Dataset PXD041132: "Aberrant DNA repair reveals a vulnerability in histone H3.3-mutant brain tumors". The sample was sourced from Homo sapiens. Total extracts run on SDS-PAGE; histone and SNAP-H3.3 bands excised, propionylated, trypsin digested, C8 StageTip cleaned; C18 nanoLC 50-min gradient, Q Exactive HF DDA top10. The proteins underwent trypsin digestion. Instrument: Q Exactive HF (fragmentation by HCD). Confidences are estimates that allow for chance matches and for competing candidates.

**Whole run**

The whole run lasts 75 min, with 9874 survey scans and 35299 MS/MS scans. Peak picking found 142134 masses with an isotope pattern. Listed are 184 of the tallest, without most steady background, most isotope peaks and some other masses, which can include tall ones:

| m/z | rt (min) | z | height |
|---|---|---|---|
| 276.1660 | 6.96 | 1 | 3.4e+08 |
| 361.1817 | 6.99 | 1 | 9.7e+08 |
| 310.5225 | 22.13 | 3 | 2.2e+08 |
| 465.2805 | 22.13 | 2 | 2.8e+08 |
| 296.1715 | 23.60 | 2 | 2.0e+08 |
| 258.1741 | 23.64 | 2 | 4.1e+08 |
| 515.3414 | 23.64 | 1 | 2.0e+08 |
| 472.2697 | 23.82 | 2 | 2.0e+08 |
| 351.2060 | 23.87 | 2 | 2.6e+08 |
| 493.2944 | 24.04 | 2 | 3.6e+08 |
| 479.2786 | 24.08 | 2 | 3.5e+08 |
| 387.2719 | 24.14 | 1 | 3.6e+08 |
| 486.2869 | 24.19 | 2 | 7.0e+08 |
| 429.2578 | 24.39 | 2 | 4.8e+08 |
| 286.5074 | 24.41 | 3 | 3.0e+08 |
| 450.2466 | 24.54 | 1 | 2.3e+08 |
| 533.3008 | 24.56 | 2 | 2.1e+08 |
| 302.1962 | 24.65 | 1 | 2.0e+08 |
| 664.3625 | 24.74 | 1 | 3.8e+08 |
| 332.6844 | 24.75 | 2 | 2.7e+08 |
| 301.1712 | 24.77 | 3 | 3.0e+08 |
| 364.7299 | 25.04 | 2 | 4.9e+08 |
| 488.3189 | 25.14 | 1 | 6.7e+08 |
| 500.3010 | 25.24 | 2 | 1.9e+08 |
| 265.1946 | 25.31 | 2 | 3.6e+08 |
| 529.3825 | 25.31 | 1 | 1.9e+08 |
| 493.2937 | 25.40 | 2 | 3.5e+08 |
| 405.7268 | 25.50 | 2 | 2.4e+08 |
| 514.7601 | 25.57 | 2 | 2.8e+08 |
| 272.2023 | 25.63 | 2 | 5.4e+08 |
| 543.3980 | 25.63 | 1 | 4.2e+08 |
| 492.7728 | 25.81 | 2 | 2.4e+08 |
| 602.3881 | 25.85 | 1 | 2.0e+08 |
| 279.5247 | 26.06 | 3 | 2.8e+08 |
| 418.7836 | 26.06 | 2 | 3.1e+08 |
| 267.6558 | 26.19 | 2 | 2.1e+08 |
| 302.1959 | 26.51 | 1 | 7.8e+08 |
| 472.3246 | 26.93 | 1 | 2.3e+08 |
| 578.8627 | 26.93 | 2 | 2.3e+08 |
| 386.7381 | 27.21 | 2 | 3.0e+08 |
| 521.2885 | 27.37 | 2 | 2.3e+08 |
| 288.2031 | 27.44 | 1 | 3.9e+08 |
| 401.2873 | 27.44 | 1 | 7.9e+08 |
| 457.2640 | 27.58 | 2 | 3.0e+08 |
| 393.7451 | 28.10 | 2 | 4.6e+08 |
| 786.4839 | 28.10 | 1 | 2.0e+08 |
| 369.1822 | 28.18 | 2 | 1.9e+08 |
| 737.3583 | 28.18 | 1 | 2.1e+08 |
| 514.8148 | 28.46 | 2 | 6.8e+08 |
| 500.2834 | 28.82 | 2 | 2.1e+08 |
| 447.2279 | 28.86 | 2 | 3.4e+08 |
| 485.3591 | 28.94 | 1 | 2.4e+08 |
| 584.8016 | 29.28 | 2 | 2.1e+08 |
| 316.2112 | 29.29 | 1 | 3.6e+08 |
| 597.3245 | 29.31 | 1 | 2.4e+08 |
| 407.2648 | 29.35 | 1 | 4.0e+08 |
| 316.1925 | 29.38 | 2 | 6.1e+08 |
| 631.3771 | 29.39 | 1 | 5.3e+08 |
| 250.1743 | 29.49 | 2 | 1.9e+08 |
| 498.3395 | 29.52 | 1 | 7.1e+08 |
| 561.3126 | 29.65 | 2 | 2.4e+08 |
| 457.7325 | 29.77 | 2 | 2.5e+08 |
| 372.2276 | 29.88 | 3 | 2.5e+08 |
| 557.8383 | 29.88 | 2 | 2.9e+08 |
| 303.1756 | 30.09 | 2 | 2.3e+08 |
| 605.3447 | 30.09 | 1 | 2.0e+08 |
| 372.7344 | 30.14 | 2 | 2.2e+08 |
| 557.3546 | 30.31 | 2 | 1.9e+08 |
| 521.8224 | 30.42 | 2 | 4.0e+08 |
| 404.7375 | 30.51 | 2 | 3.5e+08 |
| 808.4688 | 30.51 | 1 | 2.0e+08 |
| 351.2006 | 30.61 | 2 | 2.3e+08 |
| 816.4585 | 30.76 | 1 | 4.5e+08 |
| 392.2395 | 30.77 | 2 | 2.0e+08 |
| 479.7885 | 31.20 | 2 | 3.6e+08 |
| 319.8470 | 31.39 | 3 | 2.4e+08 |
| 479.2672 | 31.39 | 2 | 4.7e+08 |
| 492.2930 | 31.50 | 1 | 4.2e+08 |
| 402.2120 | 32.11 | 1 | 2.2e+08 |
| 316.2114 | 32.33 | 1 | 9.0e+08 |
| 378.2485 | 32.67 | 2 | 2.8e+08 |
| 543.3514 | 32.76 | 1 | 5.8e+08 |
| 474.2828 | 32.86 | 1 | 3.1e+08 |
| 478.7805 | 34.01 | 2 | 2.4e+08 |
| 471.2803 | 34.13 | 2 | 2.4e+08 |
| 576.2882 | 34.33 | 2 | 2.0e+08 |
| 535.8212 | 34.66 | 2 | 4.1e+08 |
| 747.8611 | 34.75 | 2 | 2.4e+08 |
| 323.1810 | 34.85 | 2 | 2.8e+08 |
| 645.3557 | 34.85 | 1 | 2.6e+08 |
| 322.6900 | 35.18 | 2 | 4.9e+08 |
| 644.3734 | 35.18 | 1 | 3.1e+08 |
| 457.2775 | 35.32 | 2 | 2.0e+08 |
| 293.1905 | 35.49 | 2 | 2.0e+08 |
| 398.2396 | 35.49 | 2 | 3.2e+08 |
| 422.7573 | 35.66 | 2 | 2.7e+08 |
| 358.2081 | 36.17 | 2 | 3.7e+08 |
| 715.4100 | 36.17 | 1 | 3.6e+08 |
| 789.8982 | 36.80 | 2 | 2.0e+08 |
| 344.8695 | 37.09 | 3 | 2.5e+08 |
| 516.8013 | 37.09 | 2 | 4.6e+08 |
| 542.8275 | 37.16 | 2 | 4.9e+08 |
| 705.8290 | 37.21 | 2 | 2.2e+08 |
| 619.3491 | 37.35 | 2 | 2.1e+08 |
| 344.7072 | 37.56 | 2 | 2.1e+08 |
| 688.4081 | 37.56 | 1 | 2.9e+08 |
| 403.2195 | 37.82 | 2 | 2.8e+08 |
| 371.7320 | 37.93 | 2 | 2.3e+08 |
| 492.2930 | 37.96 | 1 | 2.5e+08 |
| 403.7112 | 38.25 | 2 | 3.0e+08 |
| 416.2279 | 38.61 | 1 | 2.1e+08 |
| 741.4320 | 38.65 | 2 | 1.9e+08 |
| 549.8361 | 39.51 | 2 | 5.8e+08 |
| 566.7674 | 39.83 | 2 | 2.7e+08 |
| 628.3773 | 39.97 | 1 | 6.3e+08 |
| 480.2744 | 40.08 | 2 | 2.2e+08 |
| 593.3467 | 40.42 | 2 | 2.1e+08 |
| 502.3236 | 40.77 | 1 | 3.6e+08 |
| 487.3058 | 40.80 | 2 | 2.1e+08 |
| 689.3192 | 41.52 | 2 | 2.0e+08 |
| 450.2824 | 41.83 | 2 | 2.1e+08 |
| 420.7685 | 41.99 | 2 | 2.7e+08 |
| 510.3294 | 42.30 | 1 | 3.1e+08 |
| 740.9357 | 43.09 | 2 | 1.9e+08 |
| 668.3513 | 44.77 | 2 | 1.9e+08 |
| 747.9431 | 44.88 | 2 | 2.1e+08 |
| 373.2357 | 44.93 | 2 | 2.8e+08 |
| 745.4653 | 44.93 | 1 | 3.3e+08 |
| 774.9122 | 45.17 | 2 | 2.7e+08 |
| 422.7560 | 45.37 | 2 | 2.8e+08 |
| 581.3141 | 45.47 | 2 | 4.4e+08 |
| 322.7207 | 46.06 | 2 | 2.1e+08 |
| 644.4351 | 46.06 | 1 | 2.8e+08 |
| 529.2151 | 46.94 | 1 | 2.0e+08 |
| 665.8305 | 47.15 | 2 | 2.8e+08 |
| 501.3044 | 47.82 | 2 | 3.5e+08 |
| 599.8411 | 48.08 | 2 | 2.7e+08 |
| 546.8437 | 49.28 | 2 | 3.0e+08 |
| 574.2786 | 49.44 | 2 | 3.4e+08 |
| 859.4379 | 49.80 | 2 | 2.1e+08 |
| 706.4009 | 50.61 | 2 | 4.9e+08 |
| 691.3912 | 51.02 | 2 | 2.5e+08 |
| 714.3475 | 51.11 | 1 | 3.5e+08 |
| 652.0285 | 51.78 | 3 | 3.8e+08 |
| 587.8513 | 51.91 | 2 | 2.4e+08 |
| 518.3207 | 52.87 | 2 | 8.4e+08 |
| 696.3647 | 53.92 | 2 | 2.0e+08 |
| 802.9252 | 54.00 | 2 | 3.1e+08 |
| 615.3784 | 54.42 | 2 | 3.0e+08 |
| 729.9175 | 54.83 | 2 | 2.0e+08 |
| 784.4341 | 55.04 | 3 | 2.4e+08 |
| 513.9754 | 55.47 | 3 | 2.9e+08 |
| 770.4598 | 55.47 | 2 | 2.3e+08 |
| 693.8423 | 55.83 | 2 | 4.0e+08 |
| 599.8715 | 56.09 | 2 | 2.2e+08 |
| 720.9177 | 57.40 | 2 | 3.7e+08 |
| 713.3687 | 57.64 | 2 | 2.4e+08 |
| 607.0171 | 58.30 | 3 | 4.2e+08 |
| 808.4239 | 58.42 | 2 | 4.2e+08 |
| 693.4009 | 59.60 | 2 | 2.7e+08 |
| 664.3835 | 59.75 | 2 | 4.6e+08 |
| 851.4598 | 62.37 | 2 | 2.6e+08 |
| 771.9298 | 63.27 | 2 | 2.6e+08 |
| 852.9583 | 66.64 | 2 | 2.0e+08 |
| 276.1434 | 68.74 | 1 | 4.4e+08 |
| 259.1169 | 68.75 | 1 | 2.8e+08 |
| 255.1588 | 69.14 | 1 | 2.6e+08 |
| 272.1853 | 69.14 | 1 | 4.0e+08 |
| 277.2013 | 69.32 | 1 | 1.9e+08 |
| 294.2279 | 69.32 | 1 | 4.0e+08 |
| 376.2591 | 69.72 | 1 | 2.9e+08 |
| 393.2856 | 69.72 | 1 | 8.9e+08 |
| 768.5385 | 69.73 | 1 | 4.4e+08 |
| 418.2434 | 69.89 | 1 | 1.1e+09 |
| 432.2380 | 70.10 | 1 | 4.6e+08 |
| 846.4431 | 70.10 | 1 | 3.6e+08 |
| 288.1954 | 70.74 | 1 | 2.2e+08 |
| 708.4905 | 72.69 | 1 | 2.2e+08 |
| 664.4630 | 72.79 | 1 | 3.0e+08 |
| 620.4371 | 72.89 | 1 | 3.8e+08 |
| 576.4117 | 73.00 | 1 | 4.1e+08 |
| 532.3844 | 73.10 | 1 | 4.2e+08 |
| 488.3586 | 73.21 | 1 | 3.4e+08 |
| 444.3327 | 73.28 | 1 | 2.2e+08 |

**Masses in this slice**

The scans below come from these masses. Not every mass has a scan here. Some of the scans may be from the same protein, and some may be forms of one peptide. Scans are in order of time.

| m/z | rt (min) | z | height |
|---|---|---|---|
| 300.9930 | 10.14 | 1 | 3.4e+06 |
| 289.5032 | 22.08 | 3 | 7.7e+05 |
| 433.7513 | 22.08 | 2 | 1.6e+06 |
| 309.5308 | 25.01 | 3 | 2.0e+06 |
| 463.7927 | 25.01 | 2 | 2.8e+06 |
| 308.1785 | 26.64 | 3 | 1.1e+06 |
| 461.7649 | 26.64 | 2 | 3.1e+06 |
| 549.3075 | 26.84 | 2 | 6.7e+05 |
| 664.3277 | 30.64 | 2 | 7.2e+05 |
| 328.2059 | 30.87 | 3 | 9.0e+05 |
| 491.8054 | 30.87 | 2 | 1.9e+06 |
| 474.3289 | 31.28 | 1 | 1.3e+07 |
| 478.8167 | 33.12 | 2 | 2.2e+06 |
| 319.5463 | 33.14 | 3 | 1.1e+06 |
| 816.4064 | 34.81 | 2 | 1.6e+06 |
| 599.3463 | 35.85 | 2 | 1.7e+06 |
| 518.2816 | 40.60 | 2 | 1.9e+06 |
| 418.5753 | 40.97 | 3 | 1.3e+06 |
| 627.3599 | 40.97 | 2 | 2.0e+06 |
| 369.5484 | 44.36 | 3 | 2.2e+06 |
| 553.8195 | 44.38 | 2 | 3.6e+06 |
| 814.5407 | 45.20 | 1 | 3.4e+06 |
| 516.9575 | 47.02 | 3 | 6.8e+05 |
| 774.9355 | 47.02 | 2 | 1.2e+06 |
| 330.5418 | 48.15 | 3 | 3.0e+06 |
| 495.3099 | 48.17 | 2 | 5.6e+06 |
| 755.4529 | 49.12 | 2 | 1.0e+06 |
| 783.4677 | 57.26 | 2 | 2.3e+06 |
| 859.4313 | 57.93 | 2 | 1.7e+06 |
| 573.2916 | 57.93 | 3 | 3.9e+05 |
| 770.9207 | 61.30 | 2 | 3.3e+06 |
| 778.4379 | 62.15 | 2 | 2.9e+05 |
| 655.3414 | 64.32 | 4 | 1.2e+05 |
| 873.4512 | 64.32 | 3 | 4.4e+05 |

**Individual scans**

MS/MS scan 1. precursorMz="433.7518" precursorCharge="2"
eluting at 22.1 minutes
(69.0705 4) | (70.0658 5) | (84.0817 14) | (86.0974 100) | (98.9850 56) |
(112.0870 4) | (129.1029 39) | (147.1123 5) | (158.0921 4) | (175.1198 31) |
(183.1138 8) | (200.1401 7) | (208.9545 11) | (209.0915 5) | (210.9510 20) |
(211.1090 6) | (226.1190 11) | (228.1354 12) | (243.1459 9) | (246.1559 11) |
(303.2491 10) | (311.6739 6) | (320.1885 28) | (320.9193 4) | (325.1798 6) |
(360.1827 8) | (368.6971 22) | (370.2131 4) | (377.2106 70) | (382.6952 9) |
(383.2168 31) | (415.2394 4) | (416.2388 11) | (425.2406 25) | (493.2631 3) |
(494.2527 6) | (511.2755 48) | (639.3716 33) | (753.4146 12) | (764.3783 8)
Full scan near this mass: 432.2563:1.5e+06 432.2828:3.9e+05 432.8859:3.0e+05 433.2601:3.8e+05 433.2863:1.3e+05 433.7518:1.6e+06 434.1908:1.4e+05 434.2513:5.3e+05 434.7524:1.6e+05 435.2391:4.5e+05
Identified fragments: [(84.0817, "immonium K-NH3"), (86.0974, "immonium L/I"), (112.0870, "immonium R-NH3"), (158.0921, "y1-NH3"), (175.1198, "y1"), (200.1401, "a2"), (211.1090, "b2-NH3"), (228.1354, "b2"), (243.1459, "int NK"), (246.1559, "y2"), (311.6739, "y5-NH3²⁺"), (320.1885, "y5²⁺"), (368.6971, "y6-NH3²⁺"), (377.2106, "y6²⁺"), (383.2168, "y3"), (425.2406, "precursor-NH3²⁺"), (493.2631, "y4-H2O"), (494.2527, "y4-NH3"), (511.2755, "y4"), (639.3716, "y5"), (753.4146, "y6")]
First choice: INKQHAR 0.99
Source protein: Histone acetyltransferase type B catalytic subunit (HAT1, O14929)

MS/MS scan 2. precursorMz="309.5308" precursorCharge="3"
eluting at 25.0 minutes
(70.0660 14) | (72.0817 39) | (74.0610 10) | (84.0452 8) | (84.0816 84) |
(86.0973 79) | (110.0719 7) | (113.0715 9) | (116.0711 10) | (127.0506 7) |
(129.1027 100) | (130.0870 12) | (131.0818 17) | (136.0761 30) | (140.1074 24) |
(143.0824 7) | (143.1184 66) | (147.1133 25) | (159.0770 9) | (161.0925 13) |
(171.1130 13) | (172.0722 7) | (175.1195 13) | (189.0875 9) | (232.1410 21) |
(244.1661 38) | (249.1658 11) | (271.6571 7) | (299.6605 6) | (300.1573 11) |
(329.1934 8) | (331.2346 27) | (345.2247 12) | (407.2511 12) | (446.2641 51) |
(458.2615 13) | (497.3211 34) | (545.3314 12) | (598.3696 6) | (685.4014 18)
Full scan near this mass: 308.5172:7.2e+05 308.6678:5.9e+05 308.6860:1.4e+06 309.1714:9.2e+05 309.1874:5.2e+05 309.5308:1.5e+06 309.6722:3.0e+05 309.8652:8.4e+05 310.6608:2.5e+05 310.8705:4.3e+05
Identified fragments: [(70.0660, "immonium P"), (74.0610, "y1²⁺"), (84.0816, "immonium K-NH3"), (86.0973, "immonium L/I"), (129.1027, "y1-H2O"), (130.0870, "y1-NH3"), (147.1133, "y1"), (244.1661, "y2"), (249.1658, "y4²⁺"), (407.2511, "y7²⁺"), (497.3211, "y4"), (598.3696, "y5"), (685.4014, "y6")]
First choice: LKSTPRPK 0.99
Source protein: Large ribosomal subunit protein uL1 (RPL10A, P62906)

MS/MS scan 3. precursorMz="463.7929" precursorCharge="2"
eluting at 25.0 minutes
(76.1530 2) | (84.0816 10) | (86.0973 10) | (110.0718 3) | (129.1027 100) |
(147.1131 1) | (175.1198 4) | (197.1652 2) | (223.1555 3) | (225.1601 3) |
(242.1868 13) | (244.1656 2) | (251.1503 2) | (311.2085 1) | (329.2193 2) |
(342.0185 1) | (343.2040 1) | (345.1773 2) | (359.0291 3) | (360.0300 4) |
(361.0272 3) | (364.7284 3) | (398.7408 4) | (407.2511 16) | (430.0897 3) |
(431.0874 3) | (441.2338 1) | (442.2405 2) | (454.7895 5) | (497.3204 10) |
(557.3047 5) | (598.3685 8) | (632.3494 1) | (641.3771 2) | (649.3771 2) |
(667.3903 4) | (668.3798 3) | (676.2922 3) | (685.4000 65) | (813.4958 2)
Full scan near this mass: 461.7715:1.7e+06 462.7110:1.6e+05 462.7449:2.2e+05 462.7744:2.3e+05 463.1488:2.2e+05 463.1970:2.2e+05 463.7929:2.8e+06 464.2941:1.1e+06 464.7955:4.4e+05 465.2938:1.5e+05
Same neutral mass as scan 2, in a different charge state and at about the same time. Shared peaks include scan 2's y1, y2, y4, y5, y6 and y7²⁺.
Identified fragments: [(84.0816, "immonium K-NH3"), (86.0973, "immonium L/I"), (129.1027, "y1-H2O"), (147.1131, "y1"), (225.1601, "b2-NH3"), (242.1868, "b2"), (244.1656, "y2"), (311.2085, "b3-H2O"), (329.2193, "b3"), (343.2040, "y6²⁺"), (398.7408, "y7-NH3²⁺"), (407.2511, "y7²⁺"), (442.2405, "int STPR"), (454.7895, "precursor-H2O²⁺"), (497.3204, "y4"), (598.3685, "y5"), (667.3903, "y6-H2O"), (668.3798, "y6-NH3"), (685.4000, "y6"), (813.4958, "y7")]
First choice: LKSTPRPK 0.99
Source protein: Large ribosomal subunit protein uL1 (RPL10A, P62906)

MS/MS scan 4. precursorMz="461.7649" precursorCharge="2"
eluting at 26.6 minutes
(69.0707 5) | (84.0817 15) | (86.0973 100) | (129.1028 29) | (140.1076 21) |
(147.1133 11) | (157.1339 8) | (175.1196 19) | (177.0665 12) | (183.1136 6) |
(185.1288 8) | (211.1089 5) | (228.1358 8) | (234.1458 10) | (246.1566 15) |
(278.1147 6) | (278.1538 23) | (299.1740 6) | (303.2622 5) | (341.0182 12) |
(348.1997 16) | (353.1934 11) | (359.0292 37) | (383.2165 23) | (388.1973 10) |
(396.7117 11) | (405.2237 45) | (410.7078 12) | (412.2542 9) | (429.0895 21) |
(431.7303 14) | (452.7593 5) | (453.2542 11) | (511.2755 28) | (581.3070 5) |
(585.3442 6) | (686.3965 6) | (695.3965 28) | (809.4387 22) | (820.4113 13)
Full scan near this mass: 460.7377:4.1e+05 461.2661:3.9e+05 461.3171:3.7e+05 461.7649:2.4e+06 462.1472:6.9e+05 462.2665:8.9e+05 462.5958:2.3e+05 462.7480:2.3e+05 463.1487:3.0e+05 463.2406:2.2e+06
Compared with scan 1, the neutral mass is about 56.03 Da heavier. Shared peaks include that scan's b2, y1, y2, y3 and y4. Moved by the same mass, divided by the ion's charge: that scan's y5 to 695.3965, y5²⁺ to 348.1997, y6 to 809.4387, y6²⁺ to 405.2237.
Identified fragments: [(86.0973, "immonium L/I"), (175.1196, "y1"), (211.1089, "b2-NH3"), (228.1358, "b2"), (246.1566, "y2"), (299.1740, "int NK[Propionyl]"), (348.1997, "y5²⁺"), (383.2165, "y3"), (396.7117, "y6-NH3²⁺"), (405.2237, "y6²⁺"), (412.2542, "b3"), (452.7593, "precursor-H2O²⁺"), (453.2542, "precursor-NH3²⁺"), (511.2755, "y4"), (695.3965, "y5"), (809.4387, "y6")]
First choice: INK[Propionyl]QHAR 0.90
Source protein: Histone acetyltransferase type B catalytic subunit (HAT1, O14929)

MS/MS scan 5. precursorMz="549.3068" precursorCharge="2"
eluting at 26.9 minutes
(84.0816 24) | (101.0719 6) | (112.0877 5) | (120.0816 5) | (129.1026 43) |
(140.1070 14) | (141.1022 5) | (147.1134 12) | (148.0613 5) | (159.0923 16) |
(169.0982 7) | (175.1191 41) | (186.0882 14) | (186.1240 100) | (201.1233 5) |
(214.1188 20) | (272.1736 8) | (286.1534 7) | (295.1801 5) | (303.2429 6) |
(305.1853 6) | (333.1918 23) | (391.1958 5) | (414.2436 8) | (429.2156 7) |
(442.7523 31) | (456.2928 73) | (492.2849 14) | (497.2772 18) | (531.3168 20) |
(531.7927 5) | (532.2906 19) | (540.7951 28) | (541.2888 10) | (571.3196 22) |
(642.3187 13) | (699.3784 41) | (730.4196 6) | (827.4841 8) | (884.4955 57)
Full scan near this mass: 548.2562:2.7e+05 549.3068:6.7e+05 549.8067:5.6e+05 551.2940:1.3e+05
Identified fragments: [(84.0816, "immonium K-NH3"), (101.0719, "immonium Q"), (112.0877, "immonium R-NH3"), (175.1191, "y1"), (186.1240, "a2"), (214.1188, "b2"), (414.2436, "y6²⁺"), (442.7523, "y7²⁺"), (456.2928, "y3"), (492.2849, "y8²⁺"), (540.7951, "precursor-NH3²⁺"), (571.3196, "y4"), (642.3187, "b6"), (699.3784, "y5"), (884.4955, "y7")]
First choice: NVGKQDPK[Propionyl]R 0.85 or something else 0.15
Source protein: 26S proteasome non-ATPase regulatory subunit 14 (PSMD14, O00487)

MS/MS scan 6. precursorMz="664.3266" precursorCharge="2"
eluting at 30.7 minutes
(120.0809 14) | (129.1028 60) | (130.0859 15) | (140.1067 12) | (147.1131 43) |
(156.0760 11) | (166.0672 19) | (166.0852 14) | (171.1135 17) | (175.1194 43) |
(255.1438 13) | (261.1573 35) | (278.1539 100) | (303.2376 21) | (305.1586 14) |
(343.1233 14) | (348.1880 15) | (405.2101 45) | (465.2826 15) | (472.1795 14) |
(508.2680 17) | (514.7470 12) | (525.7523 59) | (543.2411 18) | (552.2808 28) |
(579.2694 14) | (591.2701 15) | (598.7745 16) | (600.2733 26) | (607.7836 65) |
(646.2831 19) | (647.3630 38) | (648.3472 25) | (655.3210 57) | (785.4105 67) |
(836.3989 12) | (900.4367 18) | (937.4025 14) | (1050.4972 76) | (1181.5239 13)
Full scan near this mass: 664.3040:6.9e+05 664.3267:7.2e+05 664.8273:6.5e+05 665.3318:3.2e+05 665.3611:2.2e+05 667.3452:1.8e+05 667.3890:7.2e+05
Identified fragments: [(129.1028, "y1-H2O"), (130.0859, "y1-NH3"), (147.1131, "y1"), (171.1135, "b2"), (278.1539, "y2"), (514.7470, "y8²⁺"), (525.7523, "b9²⁺"), (543.2411, "b5"), (579.2694, "y9²⁺"), (591.2701, "b10²⁺"), (598.7745, "y10-H2O²⁺"), (607.7836, "y10²⁺"), (648.3472, "y5"), (655.3210, "precursor-H2O²⁺"), (785.4105, "y6"), (836.3989, "b7"), (900.4367, "y7"), (1050.4972, "b9")]
First choice: IGEQDHRVDMK 0.99
Source protein: BCL2/adenovirus E1B 19 kDa protein-interacting protein 2 (BNIP2, Q12982)

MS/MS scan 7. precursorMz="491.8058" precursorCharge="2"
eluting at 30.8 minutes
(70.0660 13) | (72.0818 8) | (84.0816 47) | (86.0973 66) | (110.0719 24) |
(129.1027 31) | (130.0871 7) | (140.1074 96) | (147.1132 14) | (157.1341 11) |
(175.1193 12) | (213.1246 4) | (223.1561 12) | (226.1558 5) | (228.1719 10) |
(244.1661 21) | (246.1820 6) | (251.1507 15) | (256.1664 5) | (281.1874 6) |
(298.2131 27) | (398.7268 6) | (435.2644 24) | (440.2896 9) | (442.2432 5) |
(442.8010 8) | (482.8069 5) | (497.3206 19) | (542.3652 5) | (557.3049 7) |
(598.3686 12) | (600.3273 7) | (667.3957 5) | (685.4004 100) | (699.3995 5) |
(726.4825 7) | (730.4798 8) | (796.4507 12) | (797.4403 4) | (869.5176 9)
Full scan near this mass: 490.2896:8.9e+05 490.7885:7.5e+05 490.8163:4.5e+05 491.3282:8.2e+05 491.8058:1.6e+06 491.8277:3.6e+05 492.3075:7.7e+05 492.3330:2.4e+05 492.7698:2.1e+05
Relative to scan 3, the neutral mass is about 56.03 Da heavier. Recurring here: that scan's y1, y2, y4, y5 and y6. Moved by the same mass, divided by the ion's charge: scan 3's b2 to 298.2131, y7 to 869.5176, y7²⁺ to 435.2644.
Identified fragments: [(70.0660, "immonium P"), (84.0816, "immonium K-NH3"), (86.0973, "immonium L/I"), (129.1027, "y1-H2O"), (130.0871, "y1-NH3"), (147.1132, "y1"), (226.1558, "y2-H2O"), (244.1661, "y2"), (281.1874, "b2-NH3"), (298.2131, "b2"), (435.2644, "y7²⁺"), (442.2432, "int STPR"), (497.3206, "y4"), (598.3686, "y5"), (667.3957, "y6-H2O"), (685.4004, "y6"), (869.5176, "y7")]
First choice: LK[Propionyl]STPRPK 0.90
Source protein: Large ribosomal subunit protein uL1 (RPL10A, P62906)

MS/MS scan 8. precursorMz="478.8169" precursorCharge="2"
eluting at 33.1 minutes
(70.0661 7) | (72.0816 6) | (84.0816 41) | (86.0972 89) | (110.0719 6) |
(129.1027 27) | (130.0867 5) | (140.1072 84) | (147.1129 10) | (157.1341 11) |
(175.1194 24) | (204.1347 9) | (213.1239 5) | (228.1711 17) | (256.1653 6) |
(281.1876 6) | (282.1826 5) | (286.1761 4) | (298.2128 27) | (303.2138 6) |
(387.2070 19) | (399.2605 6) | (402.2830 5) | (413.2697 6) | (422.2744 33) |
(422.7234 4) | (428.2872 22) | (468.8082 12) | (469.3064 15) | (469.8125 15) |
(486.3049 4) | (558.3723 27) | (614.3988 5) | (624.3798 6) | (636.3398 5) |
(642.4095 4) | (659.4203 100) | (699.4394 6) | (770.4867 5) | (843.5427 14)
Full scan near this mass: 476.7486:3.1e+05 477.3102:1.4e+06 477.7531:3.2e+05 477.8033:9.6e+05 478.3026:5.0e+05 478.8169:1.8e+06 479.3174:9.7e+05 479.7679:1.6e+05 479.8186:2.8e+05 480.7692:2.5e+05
Identified fragments: [(72.0816, "immonium V"), (84.0816, "immonium K-NH3"), (86.0972, "immonium L/I"), (175.1194, "y1"), (228.1711, "int VK"), (256.1653, "int GVV"), (281.1876, "b2-NH3"), (286.1761, "int K[Propionyl]T"), (298.2128, "b2"), (303.2138, "y2"), (399.2605, "b3"), (402.2830, "y3"), (413.2697, "y7-H2O²⁺"), (422.2744, "y7²⁺"), (469.8125, "precursor-H2O²⁺"), (558.3723, "y5"), (659.4203, "y6"), (843.5427, "y7")]
First choice: IK[Propionyl]TGVVKR 0.90
Source protein: Tubulin-specific chaperone A (TBCA, O75347)

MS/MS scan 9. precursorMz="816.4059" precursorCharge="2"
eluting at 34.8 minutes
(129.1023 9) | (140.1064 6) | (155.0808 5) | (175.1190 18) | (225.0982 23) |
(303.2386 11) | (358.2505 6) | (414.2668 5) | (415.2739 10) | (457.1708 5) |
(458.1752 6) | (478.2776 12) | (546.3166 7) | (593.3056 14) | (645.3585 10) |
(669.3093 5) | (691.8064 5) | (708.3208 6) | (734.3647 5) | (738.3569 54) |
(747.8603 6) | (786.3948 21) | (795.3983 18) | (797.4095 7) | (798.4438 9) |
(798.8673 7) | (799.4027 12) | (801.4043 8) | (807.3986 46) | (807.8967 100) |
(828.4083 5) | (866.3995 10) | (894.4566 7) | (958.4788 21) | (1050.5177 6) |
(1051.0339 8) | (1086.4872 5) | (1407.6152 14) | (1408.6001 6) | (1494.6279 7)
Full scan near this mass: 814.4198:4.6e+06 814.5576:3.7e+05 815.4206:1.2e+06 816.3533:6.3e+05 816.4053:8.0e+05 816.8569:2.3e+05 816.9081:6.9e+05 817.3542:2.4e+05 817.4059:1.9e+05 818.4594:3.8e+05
Identified fragments: [(175.1190, "y1"), (546.3166, "y4"), (786.3948, "y6-H2O"), (807.3986, "precursor-H2O²⁺"), (807.8967, "precursor-NH3²⁺"), (828.4083, "b8"), (1086.4872, "b10")]
First choice: SRAEAALEEESRQR 0.60 or something else 0.40
Source protein: SWI/SNF-related matrix-associated actin-dependent regulator of chromatin subfamily E member 1 (SMARCE1, Q969G3), if the peptide is right

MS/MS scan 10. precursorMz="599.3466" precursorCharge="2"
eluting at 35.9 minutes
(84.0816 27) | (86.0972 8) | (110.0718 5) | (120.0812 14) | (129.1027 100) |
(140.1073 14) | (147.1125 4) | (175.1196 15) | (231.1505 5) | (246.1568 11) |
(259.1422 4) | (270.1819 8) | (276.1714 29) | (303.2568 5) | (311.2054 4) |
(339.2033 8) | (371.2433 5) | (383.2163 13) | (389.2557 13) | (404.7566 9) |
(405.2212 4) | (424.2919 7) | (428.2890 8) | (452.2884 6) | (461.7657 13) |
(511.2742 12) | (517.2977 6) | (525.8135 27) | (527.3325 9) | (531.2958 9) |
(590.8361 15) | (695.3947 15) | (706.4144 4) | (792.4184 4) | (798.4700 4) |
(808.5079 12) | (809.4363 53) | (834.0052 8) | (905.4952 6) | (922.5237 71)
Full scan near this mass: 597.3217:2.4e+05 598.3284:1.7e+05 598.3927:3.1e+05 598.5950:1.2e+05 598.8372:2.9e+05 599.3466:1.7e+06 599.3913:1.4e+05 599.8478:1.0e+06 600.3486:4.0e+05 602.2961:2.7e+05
Relative to scan 4, this peptide measures about 275.16 Da heavier. Shared peaks include that scan's y1, y2, y3, y4, y5, y6 and y6²⁺.
Identified fragments: [(84.0816, "immonium K-NH3"), (86.0972, "immonium L/I"), (110.0718, "immonium H"), (120.0812, "immonium F"), (175.1196, "y1"), (246.1568, "y2"), (259.1422, "b2-NH3"), (276.1714, "b2"), (371.2433, "b3-H2O"), (383.2163, "y3"), (389.2557, "b3"), (405.2212, "y6²⁺"), (461.7657, "y7²⁺"), (511.2742, "y4"), (517.2977, "y8-NH3²⁺"), (525.8135, "y8²⁺"), (590.8361, "precursor-NH3²⁺"), (695.3947, "y5"), (792.4184, "y6-NH3"), (809.4363, "y6"), (905.4952, "y7-NH3"), (922.5237, "y7")]
First choice: FKINK[Propionyl]QHAR 0.90
Source protein: Histone acetyltransferase type B catalytic subunit (HAT1, O14929)

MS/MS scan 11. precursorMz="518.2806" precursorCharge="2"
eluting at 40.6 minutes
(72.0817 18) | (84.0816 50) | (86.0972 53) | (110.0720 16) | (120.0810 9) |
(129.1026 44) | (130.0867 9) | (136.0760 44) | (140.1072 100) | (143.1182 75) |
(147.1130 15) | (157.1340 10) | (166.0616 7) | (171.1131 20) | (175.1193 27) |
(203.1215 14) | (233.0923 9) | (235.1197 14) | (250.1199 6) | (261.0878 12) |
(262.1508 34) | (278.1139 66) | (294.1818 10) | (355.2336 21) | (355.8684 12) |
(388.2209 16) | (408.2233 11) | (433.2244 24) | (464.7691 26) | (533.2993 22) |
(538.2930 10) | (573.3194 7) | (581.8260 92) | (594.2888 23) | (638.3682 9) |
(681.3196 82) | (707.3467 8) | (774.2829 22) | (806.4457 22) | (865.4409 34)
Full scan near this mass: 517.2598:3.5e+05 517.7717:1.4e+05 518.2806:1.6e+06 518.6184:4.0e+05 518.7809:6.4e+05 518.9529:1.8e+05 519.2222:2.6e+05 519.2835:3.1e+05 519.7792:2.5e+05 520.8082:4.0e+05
Identified fragments: [(84.0816, "immonium K-NH3"), (86.0972, "immonium L/I"), (120.0810, "immonium F"), (129.1026, "y1-H2O"), (130.0867, "y1-NH3"), (143.1182, "a2"), (147.1130, "y1"), (171.1131, "b2"), (294.1818, "y2"), (355.2336, "b3"), (408.2233, "y3"), (433.2244, "y7²⁺"), (594.2888, "y5"), (681.3196, "y6"), (865.4409, "y7")]
First choice: GLK[Propionyl]SGENFK 0.90
Source protein: Electron transfer flavoprotein subunit alpha, mitochondrial (ETFA, P13804)

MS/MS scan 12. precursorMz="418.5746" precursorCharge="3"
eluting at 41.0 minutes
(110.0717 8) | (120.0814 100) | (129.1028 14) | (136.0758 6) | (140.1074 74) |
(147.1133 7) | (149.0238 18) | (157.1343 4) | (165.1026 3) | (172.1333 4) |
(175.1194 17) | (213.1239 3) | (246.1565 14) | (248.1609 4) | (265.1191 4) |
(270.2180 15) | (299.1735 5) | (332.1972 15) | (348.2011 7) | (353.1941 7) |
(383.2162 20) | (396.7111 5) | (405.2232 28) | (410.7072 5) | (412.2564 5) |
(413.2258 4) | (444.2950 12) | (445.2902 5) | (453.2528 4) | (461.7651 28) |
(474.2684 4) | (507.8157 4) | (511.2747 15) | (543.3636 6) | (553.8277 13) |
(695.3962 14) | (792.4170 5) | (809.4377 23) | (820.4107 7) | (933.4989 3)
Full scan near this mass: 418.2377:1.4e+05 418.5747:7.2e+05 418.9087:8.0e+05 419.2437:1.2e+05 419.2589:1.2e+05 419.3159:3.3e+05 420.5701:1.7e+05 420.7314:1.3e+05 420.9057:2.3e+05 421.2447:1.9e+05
Against scan 10, the neutral mass is about 56.02 Da heavier. Shared peaks include that scan's y1, y2, y3, y4, y5, y6, y6²⁺ and y7²⁺. Moved by the same mass, divided by the ion's charge: scan 10's b2 to 332.1972, y8²⁺ to 553.8277.
Identified fragments: [(110.0717, "immonium H"), (120.0814, "immonium F"), (175.1194, "y1"), (246.1565, "y2"), (299.1735, "int NK[Propionyl]"), (332.1972, "b2"), (348.2011, "y5²⁺"), (383.2162, "y3"), (396.7111, "y6-NH3²⁺"), (405.2232, "y6²⁺"), (412.2564, "int K[Propionyl]IN"), (453.2528, "y7-NH3²⁺"), (461.7651, "y7²⁺"), (511.2747, "y4"), (553.8277, "y8²⁺"), (695.3962, "y5"), (792.4170, "y6-NH3"), (809.4377, "y6")]
First choice: FK[Propionyl]INK[Propionyl]QHAR 0.90
Source protein: Histone acetyltransferase type B catalytic subunit (HAT1, O14929)

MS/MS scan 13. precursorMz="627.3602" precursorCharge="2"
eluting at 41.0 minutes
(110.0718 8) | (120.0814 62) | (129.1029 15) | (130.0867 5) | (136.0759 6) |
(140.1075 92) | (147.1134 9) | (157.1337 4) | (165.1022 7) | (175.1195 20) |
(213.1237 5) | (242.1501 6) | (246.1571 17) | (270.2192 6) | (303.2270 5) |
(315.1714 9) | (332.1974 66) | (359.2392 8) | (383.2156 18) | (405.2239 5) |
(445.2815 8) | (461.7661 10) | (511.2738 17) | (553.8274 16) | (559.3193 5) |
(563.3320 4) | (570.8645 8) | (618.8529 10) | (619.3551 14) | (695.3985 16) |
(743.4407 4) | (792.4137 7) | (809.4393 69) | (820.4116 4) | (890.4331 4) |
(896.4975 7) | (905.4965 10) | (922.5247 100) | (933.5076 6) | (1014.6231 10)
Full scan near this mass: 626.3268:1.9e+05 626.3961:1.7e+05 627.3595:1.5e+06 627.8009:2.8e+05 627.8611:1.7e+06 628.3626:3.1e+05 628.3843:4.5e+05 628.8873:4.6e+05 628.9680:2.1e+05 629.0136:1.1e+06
The same neutral mass as scan 12, at another charge and at about the same time. The peaks in common include scan 12's y2, y3, y4, y5, y6, y6²⁺, y7²⁺ and y8²⁺.
Identified fragments: [(110.0718, "immonium H"), (120.0814, "immonium F"), (175.1195, "y1"), (246.1571, "y2"), (315.1714, "b2-NH3"), (332.1974, "b2"), (383.2156, "y3"), (405.2239, "y6²⁺"), (445.2815, "b3"), (461.7661, "y7²⁺"), (511.2738, "y4"), (553.8274, "y8²⁺"), (559.3193, "b4"), (618.8529, "precursor-NH3²⁺"), (619.3551, "precursor-NH3²⁺ isotope"), (695.3985, "y5"), (743.4407, "b5"), (792.4137, "y6-NH3"), (809.4393, "y6"), (905.4965, "y7-NH3"), (922.5247, "y7")]
First choice: FK[Propionyl]INK[Propionyl]QHAR 0.90
Source protein: Histone acetyltransferase type B catalytic subunit (HAT1, O14929)

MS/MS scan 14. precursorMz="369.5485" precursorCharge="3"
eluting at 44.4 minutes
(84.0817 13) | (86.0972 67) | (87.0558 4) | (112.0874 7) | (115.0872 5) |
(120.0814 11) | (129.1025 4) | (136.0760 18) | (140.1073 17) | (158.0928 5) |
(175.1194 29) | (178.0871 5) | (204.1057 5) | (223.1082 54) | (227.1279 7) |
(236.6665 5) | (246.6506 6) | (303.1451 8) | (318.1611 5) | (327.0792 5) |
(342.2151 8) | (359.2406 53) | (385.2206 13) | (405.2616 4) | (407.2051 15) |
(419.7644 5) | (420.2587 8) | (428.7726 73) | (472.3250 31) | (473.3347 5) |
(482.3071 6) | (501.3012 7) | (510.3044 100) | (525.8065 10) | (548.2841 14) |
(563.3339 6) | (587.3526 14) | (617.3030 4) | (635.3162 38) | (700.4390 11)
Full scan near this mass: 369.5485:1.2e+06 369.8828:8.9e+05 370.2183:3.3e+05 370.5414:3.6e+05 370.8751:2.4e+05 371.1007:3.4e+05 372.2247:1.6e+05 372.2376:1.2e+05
Identified fragments: [(86.0972, "immonium L/I"), (112.0874, "immonium R-NH3"), (136.0760, "immonium Y"), (158.0928, "y1-NH3"), (175.1194, "y1"), (204.1057, "b3²⁺"), (223.1082, "a2"), (236.6665, "y3²⁺"), (318.1611, "b5²⁺"), (342.2151, "y2-NH3"), (359.2406, "y2"), (385.2206, "int RLD"), (407.2051, "b3"), (419.7644, "y6-H2O²⁺"), (420.2587, "y6-NH3²⁺"), (428.7726, "y6²⁺"), (472.3250, "y3"), (501.3012, "y7-H2O²⁺"), (510.3044, "y7²⁺"), (548.2841, "int YRLD"), (587.3526, "y4"), (617.3030, "b5-H2O"), (635.3162, "b5"), (700.4390, "y5")]
First choice: SYRLDIK[Propionyl]R 0.90
Source protein: Histone acetyltransferase type B catalytic subunit (HAT1, O14929)

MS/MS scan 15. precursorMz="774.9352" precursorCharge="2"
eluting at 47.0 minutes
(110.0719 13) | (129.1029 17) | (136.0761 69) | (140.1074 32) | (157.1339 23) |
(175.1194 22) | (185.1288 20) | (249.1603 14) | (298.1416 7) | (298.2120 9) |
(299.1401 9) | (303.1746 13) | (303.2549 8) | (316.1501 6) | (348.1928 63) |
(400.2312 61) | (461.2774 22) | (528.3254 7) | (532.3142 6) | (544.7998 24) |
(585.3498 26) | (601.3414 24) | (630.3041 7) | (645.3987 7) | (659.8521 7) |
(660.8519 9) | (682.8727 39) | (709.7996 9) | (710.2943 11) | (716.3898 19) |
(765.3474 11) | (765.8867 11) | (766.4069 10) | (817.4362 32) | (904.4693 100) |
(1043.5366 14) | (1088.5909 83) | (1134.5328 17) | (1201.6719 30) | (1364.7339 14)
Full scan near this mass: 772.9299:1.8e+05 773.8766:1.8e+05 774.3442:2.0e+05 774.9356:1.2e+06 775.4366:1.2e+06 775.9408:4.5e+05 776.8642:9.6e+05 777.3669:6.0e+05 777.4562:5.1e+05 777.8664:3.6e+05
Identified fragments: [(136.0761, "immonium Y"), (157.1339, "a2"), (175.1194, "y1"), (185.1288, "b2"), (298.2120, "int IK[Propionyl]"), (303.1746, "y2"), (348.1928, "b3"), (400.2312, "y3"), (461.2774, "b4"), (528.3254, "y4"), (544.7998, "y9²⁺"), (585.3498, "y5"), (601.3414, "y10²⁺"), (645.3987, "b5"), (682.8727, "y11²⁺"), (716.3898, "y6"), (817.4362, "y7"), (904.4693, "y8"), (1088.5909, "y9"), (1201.6719, "y10"), (1364.7339, "y11")]
First choice: ALYIK[Propionyl]STMGKPQR 0.90
Source protein: Large ribosomal subunit protein uL1 (RPL10A, P62906)

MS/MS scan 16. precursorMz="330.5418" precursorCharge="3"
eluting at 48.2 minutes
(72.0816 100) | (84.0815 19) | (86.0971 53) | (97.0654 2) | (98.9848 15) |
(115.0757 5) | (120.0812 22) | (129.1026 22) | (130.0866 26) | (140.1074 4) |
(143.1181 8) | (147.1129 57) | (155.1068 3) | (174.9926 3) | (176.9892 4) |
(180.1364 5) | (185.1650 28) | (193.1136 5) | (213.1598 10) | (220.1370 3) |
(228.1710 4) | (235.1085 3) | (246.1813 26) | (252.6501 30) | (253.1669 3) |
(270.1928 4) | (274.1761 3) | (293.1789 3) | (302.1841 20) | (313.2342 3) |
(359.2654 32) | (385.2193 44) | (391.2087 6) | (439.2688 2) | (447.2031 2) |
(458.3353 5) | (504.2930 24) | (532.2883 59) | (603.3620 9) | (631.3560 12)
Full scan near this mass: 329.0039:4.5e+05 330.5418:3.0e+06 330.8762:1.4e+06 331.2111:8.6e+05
Identified fragments: [(72.0816, "immonium V"), (84.0815, "immonium K-NH3"), (86.0971, "immonium L/I"), (120.0812, "immonium F"), (129.1026, "y1-H2O"), (130.0866, "y1-NH3"), (147.1129, "y1"), (180.1364, "y3²⁺"), (185.1650, "int VL-CO"), (193.1136, "b3²⁺"), (213.1598, "int VL"), (228.1710, "y2-H2O"), (246.1813, "y2"), (253.1669, "b2-NH3"), (270.1928, "b2"), (359.2654, "y3"), (385.2193, "b3"), (458.3353, "y4"), (504.2930, "a4"), (532.2883, "b4"), (603.3620, "a5"), (631.3560, "b5")]
First choice: LRDFVLVK 0.99
Source protein: Histone acetyltransferase type B catalytic subunit (HAT1, O14929)

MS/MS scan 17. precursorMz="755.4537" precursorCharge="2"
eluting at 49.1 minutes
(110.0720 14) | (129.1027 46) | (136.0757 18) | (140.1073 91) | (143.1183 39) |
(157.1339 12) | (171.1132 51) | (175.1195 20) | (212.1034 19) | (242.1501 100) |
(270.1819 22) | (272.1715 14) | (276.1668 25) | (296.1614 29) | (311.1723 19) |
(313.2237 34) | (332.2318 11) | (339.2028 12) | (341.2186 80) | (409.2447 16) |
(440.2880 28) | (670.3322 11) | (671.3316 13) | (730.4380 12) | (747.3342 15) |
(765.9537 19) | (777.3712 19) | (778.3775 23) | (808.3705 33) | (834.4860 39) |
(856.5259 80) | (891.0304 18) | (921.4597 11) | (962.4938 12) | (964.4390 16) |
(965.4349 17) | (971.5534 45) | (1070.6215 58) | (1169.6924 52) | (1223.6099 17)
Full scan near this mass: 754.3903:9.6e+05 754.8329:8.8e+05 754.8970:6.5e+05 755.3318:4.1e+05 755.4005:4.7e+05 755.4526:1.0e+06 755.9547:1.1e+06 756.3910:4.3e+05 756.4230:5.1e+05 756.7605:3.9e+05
Identified fragments: [(129.1027, "y1-H2O"), (143.1183, "a2"), (171.1132, "b2"), (242.1501, "b3"), (270.1819, "int VAV"), (313.2237, "a4"), (332.2318, "y3"), (339.2028, "int PIQ"), (341.2186, "b4"), (440.2880, "b5"), (856.5259, "y8"), (971.5534, "y9"), (1070.6215, "y10"), (1169.6924, "y11")]
First choice: AVAVVVDPIQSVKGK 0.99
Source protein: 26S proteasome non-ATPase regulatory subunit 14 (PSMD14, O00487)

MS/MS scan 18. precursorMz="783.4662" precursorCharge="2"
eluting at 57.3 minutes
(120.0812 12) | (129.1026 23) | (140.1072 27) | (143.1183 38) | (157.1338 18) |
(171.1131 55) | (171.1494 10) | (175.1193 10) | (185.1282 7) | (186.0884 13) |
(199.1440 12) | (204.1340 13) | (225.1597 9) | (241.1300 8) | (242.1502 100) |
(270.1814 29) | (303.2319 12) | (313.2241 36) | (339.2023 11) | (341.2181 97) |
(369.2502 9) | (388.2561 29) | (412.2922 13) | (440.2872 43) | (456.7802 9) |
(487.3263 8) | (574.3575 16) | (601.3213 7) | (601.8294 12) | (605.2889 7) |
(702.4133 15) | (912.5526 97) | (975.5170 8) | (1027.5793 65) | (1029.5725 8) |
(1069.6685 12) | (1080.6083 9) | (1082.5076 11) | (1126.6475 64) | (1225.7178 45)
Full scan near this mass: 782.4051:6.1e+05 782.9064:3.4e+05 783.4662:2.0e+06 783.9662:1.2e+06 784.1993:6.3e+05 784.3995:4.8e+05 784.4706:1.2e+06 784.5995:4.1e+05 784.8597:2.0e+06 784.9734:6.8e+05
Relative to scan 17, this peptide measures about 56.02 Da heavier. The peaks in common include that scan's b2, b3, b4 and b5. Moved by the same mass: scan 17's y3 to 388.2561, y8 to 912.5526, y9 to 1027.5793, y10 to 1126.6475, y11 to 1225.7178.
Identified fragments: [(129.1026, "y1-H2O"), (143.1183, "a2"), (171.1131, "b2"), (171.1494, "int VV-CO"), (199.1440, "int VV"), (204.1340, "y2"), (242.1502, "b3"), (270.1814, "int VAV"), (313.2241, "a4"), (339.2023, "int PIQ"), (341.2181, "b4"), (369.2502, "int VAVV"), (388.2561, "y3"), (412.2922, "a5"), (440.2872, "b5"), (456.7802, "y8²⁺"), (487.3263, "y4"), (574.3575, "y5"), (702.4133, "y6"), (912.5526, "y8"), (1027.5793, "y9"), (1126.6475, "y10"), (1225.7178, "y11")]
First choice: AVAVVVDPIQSVK[Propionyl]GK 0.90
Source protein: 26S proteasome non-ATPase regulatory subunit 14 (PSMD14, O00487)

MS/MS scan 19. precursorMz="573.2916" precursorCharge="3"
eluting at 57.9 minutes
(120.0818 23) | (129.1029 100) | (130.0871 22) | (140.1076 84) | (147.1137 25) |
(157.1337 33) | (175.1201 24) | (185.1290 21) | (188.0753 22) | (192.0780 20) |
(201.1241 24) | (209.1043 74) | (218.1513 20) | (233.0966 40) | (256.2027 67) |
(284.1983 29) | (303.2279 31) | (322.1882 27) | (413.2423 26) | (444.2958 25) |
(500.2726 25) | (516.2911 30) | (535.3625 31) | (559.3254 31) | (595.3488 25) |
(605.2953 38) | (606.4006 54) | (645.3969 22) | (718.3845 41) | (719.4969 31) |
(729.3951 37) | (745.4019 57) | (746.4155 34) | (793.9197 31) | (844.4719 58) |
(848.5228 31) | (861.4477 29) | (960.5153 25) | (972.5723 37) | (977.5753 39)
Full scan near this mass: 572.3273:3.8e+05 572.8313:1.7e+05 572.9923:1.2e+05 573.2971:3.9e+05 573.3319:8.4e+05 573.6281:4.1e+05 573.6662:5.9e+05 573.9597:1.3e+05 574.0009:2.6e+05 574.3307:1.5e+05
Identified fragments: [(175.1201, "y1"), (233.0966, "a2"), (444.2958, "y4"), (559.3254, "y5"), (729.3951, "y12²⁺"), (745.4019, "y6"), (793.9197, "y13²⁺"), (844.4719, "y7"), (972.5723, "y8")]
First choice: MEDEQLKVWDVIGR 0.99
Source protein: Copper chaperone for superoxide dismutase (CCS, O14618)

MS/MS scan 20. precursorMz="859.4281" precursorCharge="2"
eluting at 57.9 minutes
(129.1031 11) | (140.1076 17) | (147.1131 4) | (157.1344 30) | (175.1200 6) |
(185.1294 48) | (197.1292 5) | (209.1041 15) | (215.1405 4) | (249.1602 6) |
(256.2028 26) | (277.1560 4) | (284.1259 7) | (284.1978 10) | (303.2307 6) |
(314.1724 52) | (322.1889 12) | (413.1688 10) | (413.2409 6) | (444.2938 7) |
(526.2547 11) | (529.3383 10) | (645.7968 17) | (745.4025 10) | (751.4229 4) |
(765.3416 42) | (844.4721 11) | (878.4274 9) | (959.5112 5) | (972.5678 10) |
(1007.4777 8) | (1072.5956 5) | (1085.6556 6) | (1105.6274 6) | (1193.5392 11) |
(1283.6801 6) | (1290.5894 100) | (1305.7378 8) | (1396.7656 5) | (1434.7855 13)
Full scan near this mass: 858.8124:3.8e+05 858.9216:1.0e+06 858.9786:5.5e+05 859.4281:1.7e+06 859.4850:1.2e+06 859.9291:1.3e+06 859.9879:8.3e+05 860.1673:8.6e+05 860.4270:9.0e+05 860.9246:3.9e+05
The same neutral mass as scan 19, in a different charge state and at about the same time. Recurring here: that scan's y1, y4, y6, y7 and y8.
Identified fragments: [(175.1200, "y1"), (444.2938, "y4"), (745.4025, "y6"), (844.4721, "y7"), (972.5678, "y8"), (1085.6556, "y9")]
First choice: MEDEQLKVWDVIGR 0.90
Source protein: Copper chaperone for superoxide dismutase (CCS, O14618)

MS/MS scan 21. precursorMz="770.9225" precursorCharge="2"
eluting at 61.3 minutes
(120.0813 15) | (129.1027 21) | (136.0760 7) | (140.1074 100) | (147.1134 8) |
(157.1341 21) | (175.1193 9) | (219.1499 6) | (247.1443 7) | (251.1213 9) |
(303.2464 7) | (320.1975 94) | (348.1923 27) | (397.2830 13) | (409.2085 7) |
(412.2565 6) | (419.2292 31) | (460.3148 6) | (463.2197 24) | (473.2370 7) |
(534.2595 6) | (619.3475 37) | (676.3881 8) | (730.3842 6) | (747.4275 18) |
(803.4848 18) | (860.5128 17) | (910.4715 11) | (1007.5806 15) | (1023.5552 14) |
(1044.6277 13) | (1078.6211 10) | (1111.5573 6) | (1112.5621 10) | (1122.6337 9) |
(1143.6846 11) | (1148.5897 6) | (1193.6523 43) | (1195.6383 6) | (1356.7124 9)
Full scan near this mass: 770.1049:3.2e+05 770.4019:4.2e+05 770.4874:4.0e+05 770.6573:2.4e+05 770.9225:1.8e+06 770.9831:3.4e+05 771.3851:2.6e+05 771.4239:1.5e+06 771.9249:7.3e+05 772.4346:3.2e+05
Identified fragments: [(120.0813, "immonium F"), (129.1027, "y1-H2O"), (136.0760, "immonium Y"), (147.1134, "y1"), (157.1341, "a1"), (320.1975, "a2"), (348.1923, "b2"), (419.2292, "int FLAS"), (460.3148, "y4"), (463.2197, "b3"), (534.2595, "b4"), (676.3881, "y6"), (747.4275, "y7"), (860.5128, "y8"), (1007.5806, "y9"), (1078.6211, "y10"), (1193.6523, "y11"), (1356.7124, "y12")]
First choice: K[Propionyl]YDAFLASESLIK 0.90
Source protein: Large ribosomal subunit protein uL1 (RPL10A, P62906)

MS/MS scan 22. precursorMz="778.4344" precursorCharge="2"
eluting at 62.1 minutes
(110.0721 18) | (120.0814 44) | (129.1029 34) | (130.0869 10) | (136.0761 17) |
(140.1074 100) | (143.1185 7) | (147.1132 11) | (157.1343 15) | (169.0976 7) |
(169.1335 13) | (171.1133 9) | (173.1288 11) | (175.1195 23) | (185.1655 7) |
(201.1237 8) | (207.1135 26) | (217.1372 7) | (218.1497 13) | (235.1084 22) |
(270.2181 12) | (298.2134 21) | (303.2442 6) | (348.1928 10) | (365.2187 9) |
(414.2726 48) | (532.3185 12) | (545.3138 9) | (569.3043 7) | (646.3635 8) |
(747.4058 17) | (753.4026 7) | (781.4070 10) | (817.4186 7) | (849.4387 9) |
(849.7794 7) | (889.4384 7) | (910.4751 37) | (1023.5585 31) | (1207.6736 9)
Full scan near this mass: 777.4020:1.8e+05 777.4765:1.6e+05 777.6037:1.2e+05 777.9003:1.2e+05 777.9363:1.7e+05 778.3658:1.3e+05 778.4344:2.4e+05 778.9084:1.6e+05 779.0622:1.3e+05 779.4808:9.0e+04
Identified fragments: [(120.0814, "immonium F"), (129.1029, "y1-H2O"), (130.0869, "y1-NH3"), (136.0761, "immonium Y"), (143.1185, "int VA-CO"), (147.1132, "y1"), (171.1133, "int VA"), (201.1237, "y2-NH3"), (207.1135, "a2"), (218.1497, "y2"), (235.1084, "b2"), (270.2181, "int LK[Propionyl]-CO"), (298.2134, "int LK[Propionyl]"), (348.1928, "b3"), (414.2726, "y4"), (532.3185, "b4"), (545.3138, "y5"), (646.3635, "y6"), (747.4058, "y7"), (910.4751, "y8"), (1023.5585, "y9"), (1207.6736, "y10")]
First choice: SFLK[Propionyl]LYTTMPVAK picked at isotope +1 0.90
Source protein: Eukaryotic translation initiation factor 3 subunit L (EIF3L, Q9Y262)

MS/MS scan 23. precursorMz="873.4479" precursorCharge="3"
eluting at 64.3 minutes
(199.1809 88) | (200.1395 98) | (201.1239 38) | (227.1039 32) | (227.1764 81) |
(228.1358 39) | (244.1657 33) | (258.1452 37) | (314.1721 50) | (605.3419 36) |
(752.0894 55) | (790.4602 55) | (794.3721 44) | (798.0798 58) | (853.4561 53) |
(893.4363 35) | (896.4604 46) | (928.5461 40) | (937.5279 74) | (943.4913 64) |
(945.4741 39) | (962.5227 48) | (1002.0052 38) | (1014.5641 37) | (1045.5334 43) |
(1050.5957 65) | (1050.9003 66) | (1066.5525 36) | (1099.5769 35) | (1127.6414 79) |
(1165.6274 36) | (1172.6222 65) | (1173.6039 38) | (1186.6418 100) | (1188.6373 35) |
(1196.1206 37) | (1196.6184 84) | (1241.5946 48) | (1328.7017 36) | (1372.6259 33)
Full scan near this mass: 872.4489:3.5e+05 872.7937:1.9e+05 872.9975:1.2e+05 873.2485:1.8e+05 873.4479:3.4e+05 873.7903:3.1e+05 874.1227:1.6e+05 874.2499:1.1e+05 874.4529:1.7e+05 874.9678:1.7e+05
Identified fragments: [(200.1395, "a2"), (228.1358, "b2"), (605.3419, "y5"), (790.4602, "y7"), (937.5279, "y8"), (945.4741, "y16²⁺"), (1002.0052, "y17²⁺"), (1050.5957, "y9"), (1165.6274, "y10"), (1196.1206, "y20²⁺"), (1196.6184, "y20²⁺ isotope"), (1328.7017, "y11")]
First choice: NLPYKITAEEMYDIFGKYGPIR 0.90
Source protein: Splicing factor 3B subunit 6 (SF3B6, Q9Y3B4)

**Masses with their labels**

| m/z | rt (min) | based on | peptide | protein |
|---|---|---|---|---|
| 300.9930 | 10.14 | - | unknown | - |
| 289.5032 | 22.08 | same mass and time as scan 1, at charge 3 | INKQHAR | HAT1 |
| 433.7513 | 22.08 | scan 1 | INKQHAR | HAT1 |
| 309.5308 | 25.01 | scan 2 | LKSTPRPK | RPL10A |
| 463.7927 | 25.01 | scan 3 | LKSTPRPK | RPL10A |
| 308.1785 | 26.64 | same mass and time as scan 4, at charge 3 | INK[Propionyl]QHAR | HAT1 |
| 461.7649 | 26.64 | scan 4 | INK[Propionyl]QHAR | HAT1 |
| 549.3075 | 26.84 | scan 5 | NVGKQDPK[Propionyl]R | PSMD14 |
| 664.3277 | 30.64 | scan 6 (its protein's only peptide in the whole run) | IGEQDHRVDMK | BNIP2 (rests on one peptide) |
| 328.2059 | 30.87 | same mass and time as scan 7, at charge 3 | LK[Propionyl]STPRPK | RPL10A |
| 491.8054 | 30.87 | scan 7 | LK[Propionyl]STPRPK | RPL10A |
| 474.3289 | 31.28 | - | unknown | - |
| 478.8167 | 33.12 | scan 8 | IK[Propionyl]TGVVKR | TBCA |
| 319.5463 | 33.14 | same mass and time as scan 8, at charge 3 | IK[Propionyl]TGVVKR | TBCA |
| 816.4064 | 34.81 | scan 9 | SRAEAALEEESRQR (uncertain) | SMARCE1, if the peptide is right |
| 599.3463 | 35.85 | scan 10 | FKINK[Propionyl]QHAR | HAT1 |
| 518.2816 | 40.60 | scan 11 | GLK[Propionyl]SGENFK | ETFA |
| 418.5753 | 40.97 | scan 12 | FK[Propionyl]INK[Propionyl]QHAR | HAT1 |
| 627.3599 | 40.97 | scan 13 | FK[Propionyl]INK[Propionyl]QHAR | HAT1 |
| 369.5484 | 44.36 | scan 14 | SYRLDIK[Propionyl]R | HAT1 |
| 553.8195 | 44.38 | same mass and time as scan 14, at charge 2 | SYRLDIK[Propionyl]R | HAT1 |
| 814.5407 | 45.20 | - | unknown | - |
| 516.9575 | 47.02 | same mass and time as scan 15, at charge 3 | ALYIK[Propionyl]STMGKPQR | RPL10A |
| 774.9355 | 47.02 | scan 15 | ALYIK[Propionyl]STMGKPQR | RPL10A |
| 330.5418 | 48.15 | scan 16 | LRDFVLVK | HAT1 |
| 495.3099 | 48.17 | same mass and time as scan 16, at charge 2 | LRDFVLVK | HAT1 |
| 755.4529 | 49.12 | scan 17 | AVAVVVDPIQSVKGK | PSMD14 |
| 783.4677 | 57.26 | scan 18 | AVAVVVDPIQSVK[Propionyl]GK | PSMD14 |
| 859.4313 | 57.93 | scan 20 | MEDEQLKVWDVIGR | CCS |
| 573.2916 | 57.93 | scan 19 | MEDEQLKVWDVIGR | CCS |
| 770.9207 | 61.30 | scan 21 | K[Propionyl]YDAFLASESLIK | RPL10A |
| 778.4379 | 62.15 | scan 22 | SFLK[Propionyl]LYTTMPVAK picked at isotope +1 | EIF3L |
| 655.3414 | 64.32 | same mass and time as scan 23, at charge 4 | NLPYKITAEEMYDIFGKYGPIR | SF3B6 |
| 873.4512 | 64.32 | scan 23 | NLPYKITAEEMYDIFGKYGPIR | SF3B6 |

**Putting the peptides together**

- Scans 1, 4, 10, 12, 13, 14 and 16: 4 peptides of Histone acetyltransferase type B catalytic subunit (HAT1, O14929). These scans cover residues 285-292, 321-329 and 350-357 of its 419 residues.
- Scans 2, 3, 7, 15 and 21: 3 peptides of Large ribosomal subunit protein uL1 (RPL10A, P62906). These scans cover residues 55-62, 106-118 and 203-215 of its 217 residues.
- Scans 5, 17 and 18: 2 peptides of 26S proteasome non-ATPase regulatory subunit 14 (PSMD14, O00487). These scans cover residues 140-154 and 274-282 of its 310 residues.